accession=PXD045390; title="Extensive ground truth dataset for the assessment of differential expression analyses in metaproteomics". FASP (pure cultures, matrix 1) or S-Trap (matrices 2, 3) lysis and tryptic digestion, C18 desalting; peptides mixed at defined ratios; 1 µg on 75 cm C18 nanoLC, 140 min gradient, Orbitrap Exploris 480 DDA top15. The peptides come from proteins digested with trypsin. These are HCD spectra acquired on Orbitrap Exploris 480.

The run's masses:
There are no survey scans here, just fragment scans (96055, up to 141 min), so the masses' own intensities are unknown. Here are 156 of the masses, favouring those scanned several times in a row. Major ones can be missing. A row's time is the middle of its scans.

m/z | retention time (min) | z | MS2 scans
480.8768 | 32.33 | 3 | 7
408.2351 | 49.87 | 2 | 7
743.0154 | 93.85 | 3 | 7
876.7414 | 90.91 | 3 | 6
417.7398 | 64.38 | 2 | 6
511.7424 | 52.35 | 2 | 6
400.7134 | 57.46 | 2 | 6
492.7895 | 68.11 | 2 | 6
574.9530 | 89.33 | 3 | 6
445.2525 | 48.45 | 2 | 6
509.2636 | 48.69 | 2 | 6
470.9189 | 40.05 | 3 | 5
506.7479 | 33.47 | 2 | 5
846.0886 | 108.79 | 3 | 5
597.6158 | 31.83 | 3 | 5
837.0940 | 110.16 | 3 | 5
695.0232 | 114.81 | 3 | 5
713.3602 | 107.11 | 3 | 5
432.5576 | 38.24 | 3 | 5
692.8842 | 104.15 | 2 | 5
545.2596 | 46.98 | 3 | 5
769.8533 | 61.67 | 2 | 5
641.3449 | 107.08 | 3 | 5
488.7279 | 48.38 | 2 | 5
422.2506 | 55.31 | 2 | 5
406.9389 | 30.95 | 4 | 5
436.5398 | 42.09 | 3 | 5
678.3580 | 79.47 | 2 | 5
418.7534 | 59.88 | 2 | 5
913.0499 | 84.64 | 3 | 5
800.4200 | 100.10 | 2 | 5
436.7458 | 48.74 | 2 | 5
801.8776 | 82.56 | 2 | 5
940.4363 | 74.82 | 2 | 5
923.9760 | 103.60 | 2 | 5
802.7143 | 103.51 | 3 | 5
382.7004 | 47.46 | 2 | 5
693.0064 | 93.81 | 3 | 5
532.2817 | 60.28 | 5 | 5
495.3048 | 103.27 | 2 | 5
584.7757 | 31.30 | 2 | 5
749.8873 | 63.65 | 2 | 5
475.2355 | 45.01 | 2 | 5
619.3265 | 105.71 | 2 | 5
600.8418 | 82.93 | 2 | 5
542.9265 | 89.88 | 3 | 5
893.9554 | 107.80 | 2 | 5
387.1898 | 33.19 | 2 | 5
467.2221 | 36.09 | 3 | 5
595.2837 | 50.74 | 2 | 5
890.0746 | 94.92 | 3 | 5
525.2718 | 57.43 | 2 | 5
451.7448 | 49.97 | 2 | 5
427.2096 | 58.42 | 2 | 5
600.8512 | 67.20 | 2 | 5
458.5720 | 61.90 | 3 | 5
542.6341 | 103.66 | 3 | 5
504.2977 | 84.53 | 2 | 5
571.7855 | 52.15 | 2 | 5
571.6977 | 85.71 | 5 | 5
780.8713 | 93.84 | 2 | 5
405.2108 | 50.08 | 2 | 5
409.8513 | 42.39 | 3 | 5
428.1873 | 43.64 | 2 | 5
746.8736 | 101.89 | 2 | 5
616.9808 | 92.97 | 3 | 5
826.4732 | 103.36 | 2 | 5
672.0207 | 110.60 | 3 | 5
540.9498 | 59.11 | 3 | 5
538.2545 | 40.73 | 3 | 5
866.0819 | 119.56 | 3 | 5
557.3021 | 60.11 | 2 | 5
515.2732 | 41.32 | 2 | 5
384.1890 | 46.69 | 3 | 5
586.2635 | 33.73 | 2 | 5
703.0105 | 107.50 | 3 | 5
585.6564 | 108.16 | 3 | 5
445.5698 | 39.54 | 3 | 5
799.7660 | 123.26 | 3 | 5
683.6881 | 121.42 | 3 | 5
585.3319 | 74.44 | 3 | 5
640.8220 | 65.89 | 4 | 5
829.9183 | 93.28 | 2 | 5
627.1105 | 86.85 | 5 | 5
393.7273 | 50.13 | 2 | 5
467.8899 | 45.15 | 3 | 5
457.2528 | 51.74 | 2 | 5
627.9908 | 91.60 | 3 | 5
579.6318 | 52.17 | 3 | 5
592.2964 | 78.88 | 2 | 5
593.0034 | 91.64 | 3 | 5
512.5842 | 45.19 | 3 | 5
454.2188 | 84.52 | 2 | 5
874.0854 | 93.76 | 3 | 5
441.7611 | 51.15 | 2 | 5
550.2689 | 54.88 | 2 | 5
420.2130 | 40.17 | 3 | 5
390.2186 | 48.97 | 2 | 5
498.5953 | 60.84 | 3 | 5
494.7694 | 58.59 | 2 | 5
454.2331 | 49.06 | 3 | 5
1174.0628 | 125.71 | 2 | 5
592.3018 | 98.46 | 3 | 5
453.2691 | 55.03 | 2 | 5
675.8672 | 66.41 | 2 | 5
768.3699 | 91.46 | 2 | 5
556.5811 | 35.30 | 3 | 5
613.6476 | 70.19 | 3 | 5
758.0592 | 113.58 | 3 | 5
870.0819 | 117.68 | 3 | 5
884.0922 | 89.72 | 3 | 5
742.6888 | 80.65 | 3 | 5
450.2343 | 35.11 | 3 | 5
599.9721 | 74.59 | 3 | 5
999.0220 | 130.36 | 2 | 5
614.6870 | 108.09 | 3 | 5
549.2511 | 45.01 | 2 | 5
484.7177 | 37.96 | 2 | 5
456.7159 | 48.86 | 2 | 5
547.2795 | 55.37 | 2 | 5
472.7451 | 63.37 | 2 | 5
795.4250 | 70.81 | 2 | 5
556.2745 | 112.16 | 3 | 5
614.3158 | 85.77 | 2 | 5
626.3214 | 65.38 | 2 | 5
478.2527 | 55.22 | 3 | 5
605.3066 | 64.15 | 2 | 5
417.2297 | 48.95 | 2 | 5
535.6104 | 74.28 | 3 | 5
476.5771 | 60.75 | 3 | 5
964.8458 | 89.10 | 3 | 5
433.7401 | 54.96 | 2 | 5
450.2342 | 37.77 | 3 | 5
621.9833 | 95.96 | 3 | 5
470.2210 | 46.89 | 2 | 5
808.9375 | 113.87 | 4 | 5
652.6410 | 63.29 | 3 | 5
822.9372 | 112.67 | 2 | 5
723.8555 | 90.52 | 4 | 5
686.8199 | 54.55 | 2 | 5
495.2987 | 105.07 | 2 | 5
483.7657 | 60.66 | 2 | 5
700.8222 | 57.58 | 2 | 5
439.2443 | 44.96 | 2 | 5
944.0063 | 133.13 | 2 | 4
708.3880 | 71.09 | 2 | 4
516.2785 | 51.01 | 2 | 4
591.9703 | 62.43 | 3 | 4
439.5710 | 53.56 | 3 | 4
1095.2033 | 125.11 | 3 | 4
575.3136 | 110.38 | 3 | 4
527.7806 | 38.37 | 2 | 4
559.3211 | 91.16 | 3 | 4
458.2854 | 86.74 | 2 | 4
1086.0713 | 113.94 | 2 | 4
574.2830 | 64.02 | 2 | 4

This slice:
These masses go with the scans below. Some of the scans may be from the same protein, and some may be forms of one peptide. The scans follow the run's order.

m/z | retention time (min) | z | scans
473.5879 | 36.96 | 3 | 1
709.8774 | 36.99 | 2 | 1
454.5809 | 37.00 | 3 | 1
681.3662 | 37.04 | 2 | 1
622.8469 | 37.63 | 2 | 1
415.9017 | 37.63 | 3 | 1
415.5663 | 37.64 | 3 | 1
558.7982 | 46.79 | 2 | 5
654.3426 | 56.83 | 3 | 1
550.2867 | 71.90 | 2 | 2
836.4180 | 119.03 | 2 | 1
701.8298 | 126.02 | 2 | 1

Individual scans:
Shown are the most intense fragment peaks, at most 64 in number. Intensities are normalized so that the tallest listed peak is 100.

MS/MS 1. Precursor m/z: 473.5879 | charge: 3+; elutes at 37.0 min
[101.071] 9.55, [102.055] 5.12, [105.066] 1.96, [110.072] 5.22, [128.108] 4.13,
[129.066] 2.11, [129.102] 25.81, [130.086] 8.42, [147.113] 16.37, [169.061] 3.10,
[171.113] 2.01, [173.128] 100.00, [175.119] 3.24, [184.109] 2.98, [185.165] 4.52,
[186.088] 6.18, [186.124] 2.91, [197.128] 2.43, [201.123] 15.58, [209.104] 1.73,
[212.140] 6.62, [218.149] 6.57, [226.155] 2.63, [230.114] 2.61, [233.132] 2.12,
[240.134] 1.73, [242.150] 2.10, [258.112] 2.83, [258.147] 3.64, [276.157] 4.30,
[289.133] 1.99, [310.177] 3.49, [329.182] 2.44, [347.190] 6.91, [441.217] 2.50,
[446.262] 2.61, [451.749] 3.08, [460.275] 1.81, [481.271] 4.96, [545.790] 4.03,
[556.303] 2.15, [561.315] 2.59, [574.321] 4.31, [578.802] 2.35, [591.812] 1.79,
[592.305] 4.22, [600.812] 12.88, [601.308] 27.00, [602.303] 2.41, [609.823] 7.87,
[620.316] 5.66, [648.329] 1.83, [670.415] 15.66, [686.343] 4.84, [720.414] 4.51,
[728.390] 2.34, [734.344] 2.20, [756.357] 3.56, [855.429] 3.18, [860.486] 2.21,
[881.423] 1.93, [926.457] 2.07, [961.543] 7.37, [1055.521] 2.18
Labelled peaks:
y1 +K	147.113
y2 +E	276.157
y3 +A	347.190
y4 +V	446.262
y5 +Q	574.321
y7 +TK[Carbamidomethyl]	860.486
y8 +T	961.543
y8++	481.271
y9++ +E	545.790
y10++ +Q	609.823
b2 +SI	201.123
b3 +Q	329.182
y1-H2O	129.102
y1-NH3	130.086
y2-H2O	258.147
y5-H2O	556.303
y10-H2O++	600.812
y10-NH3++	601.308
a2	173.128
VA internal	171.113
IQ internal	242.150
imm(Q)	101.071
imm(E)	102.055
Potential peptides:
1) SIQETTK[Carbamidomethyl]QVAEK [more likely than not]
From: Phasin domain-containing protein (RL0770, Q1ML89, Rhizobium johnstonii), if the peptide is right

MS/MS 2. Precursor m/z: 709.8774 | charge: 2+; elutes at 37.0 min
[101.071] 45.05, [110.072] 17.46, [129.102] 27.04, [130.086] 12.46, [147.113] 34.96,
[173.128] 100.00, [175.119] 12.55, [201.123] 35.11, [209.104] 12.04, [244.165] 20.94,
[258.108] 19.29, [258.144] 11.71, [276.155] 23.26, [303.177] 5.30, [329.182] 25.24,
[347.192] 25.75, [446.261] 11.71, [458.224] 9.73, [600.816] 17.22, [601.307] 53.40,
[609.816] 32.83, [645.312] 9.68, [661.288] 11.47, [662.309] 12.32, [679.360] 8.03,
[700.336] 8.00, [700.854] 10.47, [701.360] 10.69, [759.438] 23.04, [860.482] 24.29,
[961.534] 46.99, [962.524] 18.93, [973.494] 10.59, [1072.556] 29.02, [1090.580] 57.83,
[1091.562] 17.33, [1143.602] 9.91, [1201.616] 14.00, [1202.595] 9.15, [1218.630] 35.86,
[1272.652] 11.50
Labelled peaks:
y1 +K	147.113
y2 +E	276.155
y3 +A	347.192
y4 +V	446.261
y6 +K[Carbamidomethyl]Q	759.438
y7 +T	860.482
y8 +T	961.534
y9 +E	1090.580
y10 +Q	1218.630
y10++	609.816
b2 +SI	201.123
b3 +Q	329.182
b4 +E	458.224
b8	973.494
b9 +V	1072.556
b10 +A	1143.602
b11 +E	1272.652
y1-H2O	129.102
y1-NH3	130.086
y2-H2O	258.144
y10-NH3	1201.616
y10-H2O++	600.816
y10-NH3++	601.307
a2	173.128
parent-NH3++	701.360
QE internal	258.108
imm(Q)	101.071
Potential peptides:
1) SIQETTK[Carbamidomethyl]QVAEK [more likely than not]
From: Phasin domain-containing protein (RL0770, Q1ML89, Rhizobium johnstonii), if the peptide is right

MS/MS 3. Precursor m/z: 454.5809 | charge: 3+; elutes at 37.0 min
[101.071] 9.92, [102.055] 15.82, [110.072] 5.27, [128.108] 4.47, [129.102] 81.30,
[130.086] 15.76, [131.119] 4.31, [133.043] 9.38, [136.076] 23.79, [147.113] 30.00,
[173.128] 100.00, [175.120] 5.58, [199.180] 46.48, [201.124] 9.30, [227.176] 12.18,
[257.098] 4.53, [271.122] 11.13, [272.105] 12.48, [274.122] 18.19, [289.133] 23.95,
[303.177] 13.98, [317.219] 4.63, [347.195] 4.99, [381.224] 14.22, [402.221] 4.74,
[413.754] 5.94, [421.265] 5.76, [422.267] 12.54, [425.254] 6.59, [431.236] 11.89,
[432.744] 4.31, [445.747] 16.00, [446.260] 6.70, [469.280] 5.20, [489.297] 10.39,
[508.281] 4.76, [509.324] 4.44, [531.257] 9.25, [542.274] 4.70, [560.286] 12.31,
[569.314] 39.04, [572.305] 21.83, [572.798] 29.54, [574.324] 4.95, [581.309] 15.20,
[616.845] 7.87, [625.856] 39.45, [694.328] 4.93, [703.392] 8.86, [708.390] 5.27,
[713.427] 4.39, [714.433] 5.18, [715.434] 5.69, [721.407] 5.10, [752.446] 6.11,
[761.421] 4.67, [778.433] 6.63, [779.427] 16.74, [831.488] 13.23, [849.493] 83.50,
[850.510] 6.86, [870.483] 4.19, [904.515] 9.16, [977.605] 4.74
Labelled peaks:
y1 +K	147.113
y3 +AE	347.195
y4 +V	446.260
y5 +Q	574.324
y8 +TTK	904.515
y10++ +QE	581.309
b2 +SI	201.124
b9++	508.281
y1-H2O	129.102
y1-NH3	130.086
y10-H2O++	572.305
y10-NH3++	572.798
a2	173.128
imm(Q)	101.071
imm(E)	102.055
Potential peptides:
1) SIQETTKQVAEK [almost certain]
From: Phasin domain-containing protein (RL0770, Q1ML89, Rhizobium johnstonii)

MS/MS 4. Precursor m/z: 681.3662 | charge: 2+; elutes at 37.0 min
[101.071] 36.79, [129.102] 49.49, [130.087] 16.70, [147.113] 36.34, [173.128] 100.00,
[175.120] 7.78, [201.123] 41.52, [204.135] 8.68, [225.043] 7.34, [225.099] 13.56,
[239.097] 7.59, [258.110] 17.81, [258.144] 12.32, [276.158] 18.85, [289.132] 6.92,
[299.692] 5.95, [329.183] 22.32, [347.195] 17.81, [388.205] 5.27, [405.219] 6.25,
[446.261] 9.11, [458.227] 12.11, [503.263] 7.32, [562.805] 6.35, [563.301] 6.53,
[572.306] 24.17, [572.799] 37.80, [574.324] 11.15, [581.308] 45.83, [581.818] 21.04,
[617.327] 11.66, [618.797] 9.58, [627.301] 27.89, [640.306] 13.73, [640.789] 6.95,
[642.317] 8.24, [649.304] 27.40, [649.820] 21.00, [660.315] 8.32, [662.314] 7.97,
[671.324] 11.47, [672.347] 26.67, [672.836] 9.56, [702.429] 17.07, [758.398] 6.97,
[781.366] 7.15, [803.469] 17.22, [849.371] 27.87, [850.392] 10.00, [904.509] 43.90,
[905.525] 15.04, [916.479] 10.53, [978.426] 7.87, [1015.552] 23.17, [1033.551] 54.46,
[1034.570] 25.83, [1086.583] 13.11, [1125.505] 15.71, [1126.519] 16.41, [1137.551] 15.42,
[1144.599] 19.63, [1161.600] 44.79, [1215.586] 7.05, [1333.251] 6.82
The same neutral mass as scan 3, at another charge and at about the same time. The peaks in common include that scan's b2, y1, y3, y4, y5, y8 and y10++.
Labelled peaks:
y1 +K	147.113
y2 +E	276.158
y3 +A	347.195
y4 +V	446.261
y5 +Q	574.324
y7 +TK	803.469
y8 +T	904.509
y9 +E	1033.551
y10 +Q	1161.600
y10++	581.308
b2 +SI	201.123
b3 +Q	329.183
b4 +E	458.227
b6 +TT	660.315
b8 +KQ	916.479
b9 +V	1015.552
b10 +A	1086.583
y1-H2O	129.102
y1-NH3	130.087
y2-H2O	258.144
y10-NH3	1144.599
y10-H2O++	572.306
y10-NH3++	572.799
b6-H2O	642.317
a2	173.128
QE internal	258.110
imm(Q)	101.071
Potential peptides:
1) SIQETTKQVAEK [almost certain]
From: Phasin domain-containing protein (RL0770, Q1ML89, Rhizobium johnstonii)

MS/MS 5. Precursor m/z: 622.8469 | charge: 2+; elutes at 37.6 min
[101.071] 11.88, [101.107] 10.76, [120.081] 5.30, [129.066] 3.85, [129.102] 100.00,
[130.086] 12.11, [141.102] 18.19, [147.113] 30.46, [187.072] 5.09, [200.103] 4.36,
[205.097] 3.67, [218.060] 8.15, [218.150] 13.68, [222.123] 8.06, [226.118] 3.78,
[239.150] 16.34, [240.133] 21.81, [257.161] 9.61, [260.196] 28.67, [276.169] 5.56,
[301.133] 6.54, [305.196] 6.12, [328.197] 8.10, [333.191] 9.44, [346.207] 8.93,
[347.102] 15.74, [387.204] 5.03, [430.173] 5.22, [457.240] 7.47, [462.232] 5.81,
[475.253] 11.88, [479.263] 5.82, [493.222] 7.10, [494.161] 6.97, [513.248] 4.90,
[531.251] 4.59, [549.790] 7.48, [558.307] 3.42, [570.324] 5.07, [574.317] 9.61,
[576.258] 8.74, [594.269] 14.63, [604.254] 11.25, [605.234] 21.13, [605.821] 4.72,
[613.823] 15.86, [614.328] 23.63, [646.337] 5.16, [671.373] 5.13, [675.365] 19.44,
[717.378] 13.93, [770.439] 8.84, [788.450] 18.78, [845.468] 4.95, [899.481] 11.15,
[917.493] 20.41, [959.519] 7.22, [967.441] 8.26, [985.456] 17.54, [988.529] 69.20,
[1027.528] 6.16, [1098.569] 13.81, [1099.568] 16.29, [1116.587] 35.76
Labelled peaks:
y1 +K	147.113
y2 +A	218.150
y3 +Q	346.207
y4 +E	475.253
y5 +V	574.317
y6 +T	675.365
y7 +L	788.450
y8 +E	917.493
y9 +A	988.529
y10 +Q	1116.587
b2 +KQ	257.161
b3 +A	328.197
b4 +E	457.240
b5 +L	570.324
b6 +T	671.373
b7 +V	770.439
b8 +E	899.481
b10 +QA	1098.569
b10++	549.790
y1-H2O	129.102
y1-NH3	130.086
y10-NH3	1099.568
b2-H2O	239.150
b2-NH3	240.133
a1	101.107
parent-NH3++	614.328
QA internal	200.103
imm(Q)	101.071
Potential peptides:
1) KQAELTVEQAK [almost certain]
From: Phasin domain-containing protein (RL0770, Q1ML89, Rhizobium johnstonii)
Probable second peptide in the scan: EGVNKAEAADIK [z=2] - b2 187.072, y2 260.196, y6 646.337, y7 717.378, y8 845.468, y9 959.519, b10 985.456

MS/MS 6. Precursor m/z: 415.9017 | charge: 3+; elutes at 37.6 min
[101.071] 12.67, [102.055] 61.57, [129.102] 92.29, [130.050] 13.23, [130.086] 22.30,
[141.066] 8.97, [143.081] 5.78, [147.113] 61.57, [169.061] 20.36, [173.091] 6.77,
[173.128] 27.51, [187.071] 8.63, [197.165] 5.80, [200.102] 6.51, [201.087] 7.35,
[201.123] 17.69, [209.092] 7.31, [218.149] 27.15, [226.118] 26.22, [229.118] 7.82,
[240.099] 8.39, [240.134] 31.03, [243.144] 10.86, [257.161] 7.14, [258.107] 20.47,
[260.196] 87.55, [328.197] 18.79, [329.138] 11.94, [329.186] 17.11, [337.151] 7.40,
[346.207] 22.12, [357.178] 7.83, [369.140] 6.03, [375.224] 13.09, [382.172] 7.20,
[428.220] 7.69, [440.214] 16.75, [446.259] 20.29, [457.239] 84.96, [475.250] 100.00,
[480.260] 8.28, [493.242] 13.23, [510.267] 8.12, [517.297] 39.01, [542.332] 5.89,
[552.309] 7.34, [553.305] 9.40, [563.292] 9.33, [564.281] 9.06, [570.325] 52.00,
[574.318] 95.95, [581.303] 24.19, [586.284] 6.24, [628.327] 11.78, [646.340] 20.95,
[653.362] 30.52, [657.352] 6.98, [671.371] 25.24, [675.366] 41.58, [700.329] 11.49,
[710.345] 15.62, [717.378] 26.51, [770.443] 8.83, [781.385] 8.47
Labelled peaks:
y1 +K	147.113
y2 +A	218.149
y3 +Q	346.207
y4 +E	475.250
y5 +V	574.318
y6 +T	675.366
b2 +KQ	257.161
b3 +A	328.197
b4 +E	457.239
b5 +L	570.325
b6 +T	671.371
b7 +V	770.443
y1-H2O	129.102
y1-NH3	130.086
y2-NH3	201.123
y6-H2O	657.352
b2-NH3	240.134
b4-NH3	440.214
b5-H2O	552.309
b6-H2O	653.362
a5	542.332
AE-CO internal	173.091
QA internal	200.102
AE internal	201.087
VE internal	229.118
EQ-H2O internal	240.099
EQ internal	258.107
VEQ internal	357.178
imm(Q)	101.071
imm(E)	102.055
Potential peptides:
1) KQAELTVEQAK picked at isotope +1 [almost certain]
From: Phasin domain-containing protein (RL0770, Q1ML89, Rhizobium johnstonii)

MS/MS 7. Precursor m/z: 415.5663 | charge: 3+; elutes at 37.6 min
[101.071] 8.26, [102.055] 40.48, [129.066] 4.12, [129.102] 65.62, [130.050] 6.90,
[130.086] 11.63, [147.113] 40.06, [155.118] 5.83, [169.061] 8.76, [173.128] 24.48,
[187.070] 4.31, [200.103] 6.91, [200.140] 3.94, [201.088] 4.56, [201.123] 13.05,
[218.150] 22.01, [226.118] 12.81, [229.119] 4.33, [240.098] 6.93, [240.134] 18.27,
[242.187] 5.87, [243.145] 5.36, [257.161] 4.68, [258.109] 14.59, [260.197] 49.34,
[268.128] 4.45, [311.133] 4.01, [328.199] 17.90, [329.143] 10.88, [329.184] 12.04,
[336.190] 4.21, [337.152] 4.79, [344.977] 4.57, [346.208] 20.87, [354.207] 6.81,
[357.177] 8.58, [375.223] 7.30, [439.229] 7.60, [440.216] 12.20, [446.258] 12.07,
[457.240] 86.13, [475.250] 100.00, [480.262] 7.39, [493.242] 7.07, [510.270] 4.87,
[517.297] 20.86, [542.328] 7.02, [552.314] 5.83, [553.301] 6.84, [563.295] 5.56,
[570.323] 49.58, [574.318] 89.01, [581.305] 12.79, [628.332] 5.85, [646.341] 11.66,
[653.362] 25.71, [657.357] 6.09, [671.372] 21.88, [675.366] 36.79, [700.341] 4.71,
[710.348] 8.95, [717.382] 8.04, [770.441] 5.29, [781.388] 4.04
The same neutral mass as scan 5, at another charge and at about the same time. Recurring here: that scan's b6, b7, y1, y2, y3, y4, y5 and y6.
Labelled peaks:
y1 +K	147.113
y2 +A	218.150
y3 +Q	346.208
y4 +E	475.250
y5 +V	574.318
y6 +T	675.366
b2 +KQ	257.161
b3 +A	328.199
b4 +E	457.240
b5 +L	570.323
b6 +T	671.372
b6++	336.190
b7 +V	770.441
y1-H2O	129.102
y1-NH3	130.086
y2-H2O	200.140
y2-NH3	201.123
y3-NH3	329.184
y6-H2O	657.357
b2-NH3	240.134
b4-H2O	439.229
b4-NH3	440.216
b5-H2O	552.314
b5-NH3	553.301
b6-H2O	653.362
a5	542.328
QA internal	200.103
AE internal	201.088
VE internal	229.119
EQ-H2O internal	240.098
EQ internal	258.109
QAE-H2O internal	311.133
QAE internal	329.143
VEQ internal	357.177
imm(Q)	101.071
imm(E)	102.055
Potential peptides:
1) KQAELTVEQAK [almost certain]
From: Phasin domain-containing protein (RL0770, Q1ML89, Rhizobium johnstonii)
Probable second peptide in the scan: EGVNKAEAADIK [z=3] - b2 187.070, y2 260.197, y3 375.223, y4 446.258, y5 517.297, y6 646.341, y7 717.382

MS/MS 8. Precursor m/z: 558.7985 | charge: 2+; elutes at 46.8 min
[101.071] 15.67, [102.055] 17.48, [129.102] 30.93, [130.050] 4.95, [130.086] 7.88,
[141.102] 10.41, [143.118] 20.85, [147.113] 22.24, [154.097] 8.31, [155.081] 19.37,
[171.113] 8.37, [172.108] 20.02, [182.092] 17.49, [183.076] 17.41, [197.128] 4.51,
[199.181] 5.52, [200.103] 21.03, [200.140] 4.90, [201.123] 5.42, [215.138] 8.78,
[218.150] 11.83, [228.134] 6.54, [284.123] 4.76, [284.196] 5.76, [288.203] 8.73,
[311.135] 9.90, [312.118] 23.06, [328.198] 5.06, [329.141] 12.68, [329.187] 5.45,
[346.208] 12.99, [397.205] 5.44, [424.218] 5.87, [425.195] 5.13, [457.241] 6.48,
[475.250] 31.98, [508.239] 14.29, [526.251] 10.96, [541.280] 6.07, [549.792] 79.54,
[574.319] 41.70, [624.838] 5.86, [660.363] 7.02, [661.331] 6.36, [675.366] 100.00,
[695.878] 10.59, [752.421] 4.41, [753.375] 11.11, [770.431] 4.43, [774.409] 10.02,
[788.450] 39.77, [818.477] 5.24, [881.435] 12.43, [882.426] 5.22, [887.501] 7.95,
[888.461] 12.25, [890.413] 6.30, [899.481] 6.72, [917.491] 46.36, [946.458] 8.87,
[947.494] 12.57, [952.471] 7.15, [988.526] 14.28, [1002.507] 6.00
Compared with scan 7, this peptide measures about 128.09 Da lighter. Shared peaks include scan 7's y1, y2, y3, y4, y5 and y6. Moved by the same mass: that scan's b3 to 200.103 (b2 here), b4 to 329.141 (b3 here).
Labelled peaks:
y1 +K	147.113
y2 +A	218.150
y3 +Q	346.208
y4 +E	475.250
y5 +V	574.319
y6 +T	675.366
y7 +L	788.450
y8 +E	917.491
y9 +A	988.526
b2 +QA	200.103
b3 +E	329.141
y1-H2O	129.102
y1-NH3	130.086
y2-H2O	200.140
y2-NH3	201.123
y3-H2O	328.198
y4-H2O	457.241
y8-H2O	899.481
b2-H2O	182.092
b2-NH3	183.076
b3-H2O	311.135
b3-NH3	312.118
b4-H2O	424.218
b5-NH3	526.251
b7-H2O	753.375
b8-H2O	881.435
b8-NH3	882.426
b9-H2O	952.471
a1	101.071
a2	172.108
parent-H2O++	549.792
LT-H2O internal	197.128
LT internal	215.138
imm(E)	102.055
Potential peptides:
1) QAELTVEQAK [almost certain]
From: Phasin domain-containing protein (RL0770, Q1ML89, Rhizobium johnstonii)

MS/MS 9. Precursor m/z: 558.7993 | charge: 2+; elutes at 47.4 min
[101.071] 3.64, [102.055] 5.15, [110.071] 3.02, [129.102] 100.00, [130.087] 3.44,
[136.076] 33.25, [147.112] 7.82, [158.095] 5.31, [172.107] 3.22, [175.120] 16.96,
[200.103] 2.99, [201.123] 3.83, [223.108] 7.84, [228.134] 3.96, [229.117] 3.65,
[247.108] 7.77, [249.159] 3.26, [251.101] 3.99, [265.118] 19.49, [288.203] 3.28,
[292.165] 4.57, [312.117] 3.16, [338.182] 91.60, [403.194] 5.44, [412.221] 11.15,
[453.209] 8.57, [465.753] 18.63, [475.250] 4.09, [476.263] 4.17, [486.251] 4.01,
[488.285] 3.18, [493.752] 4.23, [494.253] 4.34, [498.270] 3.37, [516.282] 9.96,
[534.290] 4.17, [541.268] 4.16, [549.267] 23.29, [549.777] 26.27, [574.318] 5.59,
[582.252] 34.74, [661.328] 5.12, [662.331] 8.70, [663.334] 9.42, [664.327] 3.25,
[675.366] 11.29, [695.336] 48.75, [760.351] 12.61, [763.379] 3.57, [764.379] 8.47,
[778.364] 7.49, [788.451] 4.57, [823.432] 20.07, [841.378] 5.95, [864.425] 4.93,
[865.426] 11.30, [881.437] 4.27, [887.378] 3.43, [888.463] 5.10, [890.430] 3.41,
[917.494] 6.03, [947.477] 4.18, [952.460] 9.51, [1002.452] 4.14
The same precursor as scan 8. Recurring here: scan 8's b2, y1, y4, y5, y6, y7 and y8.
Labelled peaks:
y1 +K	147.112
y4 +EQA	475.250
y5 +V	574.318
y6 +T	675.366
y6++	338.182
y7 +L	788.451
y8 +E	917.494
b2 +QA	200.103
y1-H2O	129.102
y1-NH3	130.087
y2-NH3	201.123
y9-NH3++	486.251
b3-NH3	312.117
b8-H2O	881.437
a1	101.071
a2	172.107
imm(E)	102.055
Potential peptides:
1) QAELTVEQAK [almost certain]
From: Phasin domain-containing protein (RL0770, Q1ML89, Rhizobium johnstonii)
Probable second peptide in the scan: YSTTGEVAMR [z=2] - y1 175.120, b2 251.101, y4 476.263, y6 662.331, y7 763.379, y8 864.425

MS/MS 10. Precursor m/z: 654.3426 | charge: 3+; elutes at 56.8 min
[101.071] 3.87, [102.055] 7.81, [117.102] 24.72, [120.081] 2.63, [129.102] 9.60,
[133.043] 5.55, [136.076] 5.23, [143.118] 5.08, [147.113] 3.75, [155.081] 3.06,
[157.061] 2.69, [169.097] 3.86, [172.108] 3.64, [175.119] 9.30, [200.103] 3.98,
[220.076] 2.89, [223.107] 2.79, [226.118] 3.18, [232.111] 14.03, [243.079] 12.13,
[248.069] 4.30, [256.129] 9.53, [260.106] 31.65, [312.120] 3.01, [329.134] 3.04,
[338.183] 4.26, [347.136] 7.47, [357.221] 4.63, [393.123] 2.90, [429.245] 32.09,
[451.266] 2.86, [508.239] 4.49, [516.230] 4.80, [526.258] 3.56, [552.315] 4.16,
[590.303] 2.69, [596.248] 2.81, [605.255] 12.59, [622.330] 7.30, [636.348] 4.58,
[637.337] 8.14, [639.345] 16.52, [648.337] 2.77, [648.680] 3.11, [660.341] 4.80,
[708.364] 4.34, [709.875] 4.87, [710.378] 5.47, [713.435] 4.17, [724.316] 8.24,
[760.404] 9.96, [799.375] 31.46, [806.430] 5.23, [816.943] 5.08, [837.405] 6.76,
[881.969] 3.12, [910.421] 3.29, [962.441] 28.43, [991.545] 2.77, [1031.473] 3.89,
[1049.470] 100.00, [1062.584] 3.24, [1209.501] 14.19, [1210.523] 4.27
Labelled peaks:
y1 +K	147.113
y7	806.430
y8 +K[Carbamidomethyl]	991.545
y9 +A	1062.584
y11++ +EQ	660.341
y12++ +V	709.875
y13++ +T	760.404
y14++ +L	816.943
b2 +QA	200.103
y1-H2O	129.102
b3-NH3	312.120
b5-NH3	526.258
a1	101.071
a2	172.108
parent-H2O+++	648.337
imm(E)	102.055
y12++ M+1	710.378
Potential peptides:
1) QAELTVEQAK[Carbamidomethyl]SIQETTK [about even]
From: Phasin domain-containing protein (RL0770, Q1ML89, Rhizobium johnstonii), if the peptide is right

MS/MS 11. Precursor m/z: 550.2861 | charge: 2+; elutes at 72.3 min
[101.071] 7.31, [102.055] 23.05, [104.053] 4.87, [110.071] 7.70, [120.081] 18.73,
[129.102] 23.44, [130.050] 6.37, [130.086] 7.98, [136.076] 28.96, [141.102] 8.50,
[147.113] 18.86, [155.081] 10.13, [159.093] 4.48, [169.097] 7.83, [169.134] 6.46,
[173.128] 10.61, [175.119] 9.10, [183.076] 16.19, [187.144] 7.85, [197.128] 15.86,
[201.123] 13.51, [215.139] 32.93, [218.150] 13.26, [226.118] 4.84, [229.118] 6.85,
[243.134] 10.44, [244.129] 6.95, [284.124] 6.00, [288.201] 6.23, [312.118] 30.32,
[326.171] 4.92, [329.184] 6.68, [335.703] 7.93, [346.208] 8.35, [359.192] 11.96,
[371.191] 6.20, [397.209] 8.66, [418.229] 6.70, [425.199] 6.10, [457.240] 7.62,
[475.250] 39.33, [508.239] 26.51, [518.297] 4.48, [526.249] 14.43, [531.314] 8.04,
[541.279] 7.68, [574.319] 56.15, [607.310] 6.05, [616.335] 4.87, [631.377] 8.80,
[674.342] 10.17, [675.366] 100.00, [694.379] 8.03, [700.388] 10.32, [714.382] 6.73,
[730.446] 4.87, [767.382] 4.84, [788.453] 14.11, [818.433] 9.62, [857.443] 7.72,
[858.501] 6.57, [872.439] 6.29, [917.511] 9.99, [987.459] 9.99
Against scan 8, this peptide measures about 17.02 Da lighter. The peaks in common include scan 8's y1, y2, y3, y4, y5, y6 and y7. Shifted by that mass: scan 8's b2 to 183.076, b3 to 312.118.
Labelled peaks:
y1 +K	147.113
y2 +A	218.150
y3 +Q	346.208
y4 +E	475.250
y5 +V	574.319
y6 +T	675.366
y7 +L	788.453
b2 +[Gln->pyro-Glu]-QA	183.076
b3 +E	312.118
b4 +L	425.199
b5 +T	526.249
y1-H2O	129.102
y1-NH3	130.086
y2-NH3	201.123
y3-NH3	329.184
y4-H2O	457.240
b5-H2O	508.239
b6-H2O	607.310
a2	155.081
a3	284.124
a4	397.209
parent-H2O++	541.279
LT-CO internal	187.144
LT-H2O internal	197.128
LT internal	215.139
VE internal	229.118
imm(Q)	101.071
imm(E)	102.055
Potential peptides:
1) [Gln->pyro-Glu]-QAELTVEQAK [almost certain]
From: Phasin domain-containing protein (RL0770, Q1ML89, Rhizobium johnstonii)
Probable second peptide in the scan: LEQVLTRIE [z=2] - b2 243.134, b3 371.191, y5 631.377, y6 730.446, y7 858.501

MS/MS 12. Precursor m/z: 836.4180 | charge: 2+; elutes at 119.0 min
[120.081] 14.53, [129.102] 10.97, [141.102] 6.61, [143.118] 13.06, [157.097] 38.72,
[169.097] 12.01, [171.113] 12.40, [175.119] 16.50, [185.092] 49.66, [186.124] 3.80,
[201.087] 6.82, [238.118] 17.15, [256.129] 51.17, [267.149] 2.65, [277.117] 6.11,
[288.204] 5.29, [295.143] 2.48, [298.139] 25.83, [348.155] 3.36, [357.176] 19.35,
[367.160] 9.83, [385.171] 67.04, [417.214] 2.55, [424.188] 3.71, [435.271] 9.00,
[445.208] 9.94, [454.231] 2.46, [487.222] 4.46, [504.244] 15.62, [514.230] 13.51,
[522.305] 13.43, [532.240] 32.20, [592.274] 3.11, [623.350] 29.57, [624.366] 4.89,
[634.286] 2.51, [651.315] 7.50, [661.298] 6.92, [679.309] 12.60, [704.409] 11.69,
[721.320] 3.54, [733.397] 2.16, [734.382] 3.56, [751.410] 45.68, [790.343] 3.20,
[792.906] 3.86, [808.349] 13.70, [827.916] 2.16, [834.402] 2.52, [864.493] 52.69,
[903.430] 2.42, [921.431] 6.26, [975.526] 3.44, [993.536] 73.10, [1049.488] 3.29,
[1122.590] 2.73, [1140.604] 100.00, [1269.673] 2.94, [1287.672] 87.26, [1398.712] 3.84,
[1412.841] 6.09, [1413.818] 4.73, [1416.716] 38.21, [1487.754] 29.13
Labelled peaks:
y1 +R	175.119
y2 +I	288.204
y3 +F	435.271
y4 +S	522.305
y5 +T	623.350
y6 +Q	751.410
y7 +L	864.493
y8 +E	993.536
y9 +F	1140.604
y10 +F	1287.672
y11 +E	1416.716
y12 +A	1487.754
y13++ +P	792.906
b2 +SP	185.092
b3 +A	256.129
b4 +E	385.171
b5 +F	532.240
b6 +F	679.309
b7 +E	808.349
b8 +L	921.431
b9 +Q	1049.488
y6-H2O	733.397
y6-NH3	734.382
y8-H2O	975.526
y9-H2O	1122.590
y10-H2O	1269.673
y11-H2O	1398.712
b3-H2O	238.118
b4-H2O	367.160
b5-H2O	514.230
b6-H2O	661.298
b7-H2O	790.343
b8-H2O	903.430
a2	157.097
a4	357.176
a5	504.244
a6	651.315
parent-NH3++	827.916
PA-CO internal	141.102
PA internal	169.097
AE internal	201.087
FF-CO internal	267.149
EF internal	277.117
FF internal	295.143
PAE internal	298.139
AEF internal	348.155
EFF internal	424.188
PAEF internal	445.208
PAEFF internal	592.274
PAEFFE internal	721.320
imm(F)	120.081
Potential peptides:
1) SPAEFFELQTSFIR [more likely than not]
2) SPAEFFELQTSFLR [less likely]
The I/L forms fit the peaks equally well.
From: Phasin domain-containing protein (RL0770, Q1ML89, Rhizobium johnstonii)

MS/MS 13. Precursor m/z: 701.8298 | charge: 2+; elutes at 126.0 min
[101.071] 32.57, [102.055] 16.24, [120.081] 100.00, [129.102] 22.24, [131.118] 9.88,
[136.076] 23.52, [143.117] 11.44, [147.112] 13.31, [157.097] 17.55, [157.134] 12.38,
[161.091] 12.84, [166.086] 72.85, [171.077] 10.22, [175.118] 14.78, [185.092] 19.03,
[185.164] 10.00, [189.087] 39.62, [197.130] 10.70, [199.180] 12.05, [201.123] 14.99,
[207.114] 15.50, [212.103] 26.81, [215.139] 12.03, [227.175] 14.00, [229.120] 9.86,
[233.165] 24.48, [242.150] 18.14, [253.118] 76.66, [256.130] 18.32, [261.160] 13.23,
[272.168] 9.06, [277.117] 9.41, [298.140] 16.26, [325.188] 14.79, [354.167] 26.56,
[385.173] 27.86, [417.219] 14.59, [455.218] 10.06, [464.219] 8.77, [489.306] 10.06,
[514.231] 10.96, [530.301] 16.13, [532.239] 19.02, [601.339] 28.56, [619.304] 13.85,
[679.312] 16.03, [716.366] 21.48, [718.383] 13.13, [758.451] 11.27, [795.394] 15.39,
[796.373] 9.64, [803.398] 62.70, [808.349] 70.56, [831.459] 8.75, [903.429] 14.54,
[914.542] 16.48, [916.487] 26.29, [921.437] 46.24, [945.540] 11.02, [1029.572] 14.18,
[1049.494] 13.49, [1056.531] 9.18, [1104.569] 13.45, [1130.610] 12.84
Labelled peaks:
y1 +F	166.086
y2 +S	253.118
y3 +T	354.167
b2 +SP	185.092
b3 +A	256.130
b4 +E	385.173
b5 +F	532.239
b6 +F	679.312
b7 +E	808.349
b8 +L	921.437
b9 +Q	1049.494
y4-H2O	464.219
b5-H2O	514.231
b8-H2O	903.429
a2	157.097
TS-CO internal	161.091
TS-H2O internal	171.077
TS internal	189.087
LQ internal	242.150
EF internal	277.117
PAE internal	298.140
imm(Q)	101.071
imm(E)	102.055
imm(F)	120.081
Potential peptides:
1) SPAEFFELQTSF [almost certain]
From: Phasin domain-containing protein (RL0770, Q1ML89, Rhizobium johnstonii)

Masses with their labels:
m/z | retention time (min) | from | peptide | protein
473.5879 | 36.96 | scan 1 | SIQETTK[Carbamidomethyl]QVAEK (uncertain) | Phasin domain-containing protein (Q1ML89), if the peptide is right
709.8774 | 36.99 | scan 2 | SIQETTK[Carbamidomethyl]QVAEK (uncertain) | Phasin domain-containing protein (Q1ML89), if the peptide is right
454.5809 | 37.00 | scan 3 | SIQETTKQVAEK | Phasin domain-containing protein (Q1ML89)
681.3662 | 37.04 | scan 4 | SIQETTKQVAEK | Phasin domain-containing protein (Q1ML89)
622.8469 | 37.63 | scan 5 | KQAELTVEQAK | Phasin domain-containing protein (Q1ML89)
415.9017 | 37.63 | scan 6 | KQAELTVEQAK picked at isotope +1 | Phasin domain-containing protein (Q1ML89)
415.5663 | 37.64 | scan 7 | KQAELTVEQAK | Phasin domain-containing protein (Q1ML89)
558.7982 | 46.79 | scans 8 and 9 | QAELTVEQAK | Phasin domain-containing protein (Q1ML89)
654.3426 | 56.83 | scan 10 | QAELTVEQAK[Carbamidomethyl]SIQETTK (only a guess) | Phasin domain-containing protein (Q1ML89), if the peptide is right
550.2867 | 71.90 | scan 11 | [Gln->pyro-Glu]-QAELTVEQAK | Phasin domain-containing protein (Q1ML89)
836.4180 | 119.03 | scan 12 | SPAEFFELQTSFIR (I or L uncertain) | Phasin domain-containing protein (Q1ML89)
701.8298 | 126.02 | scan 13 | SPAEFFELQTSF | Phasin domain-containing protein (Q1ML89)

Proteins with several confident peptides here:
- Scans 3, 4, 5, 6, 7, 8, 9, 11, 12 and 13: 5 peptides of Phasin domain-containing protein (RL0770, Q1ML89, Rhizobium johnstonii). These scans cover residues 94-130 of its 149 residues. Scans 1, 2 and 10 may belong here too.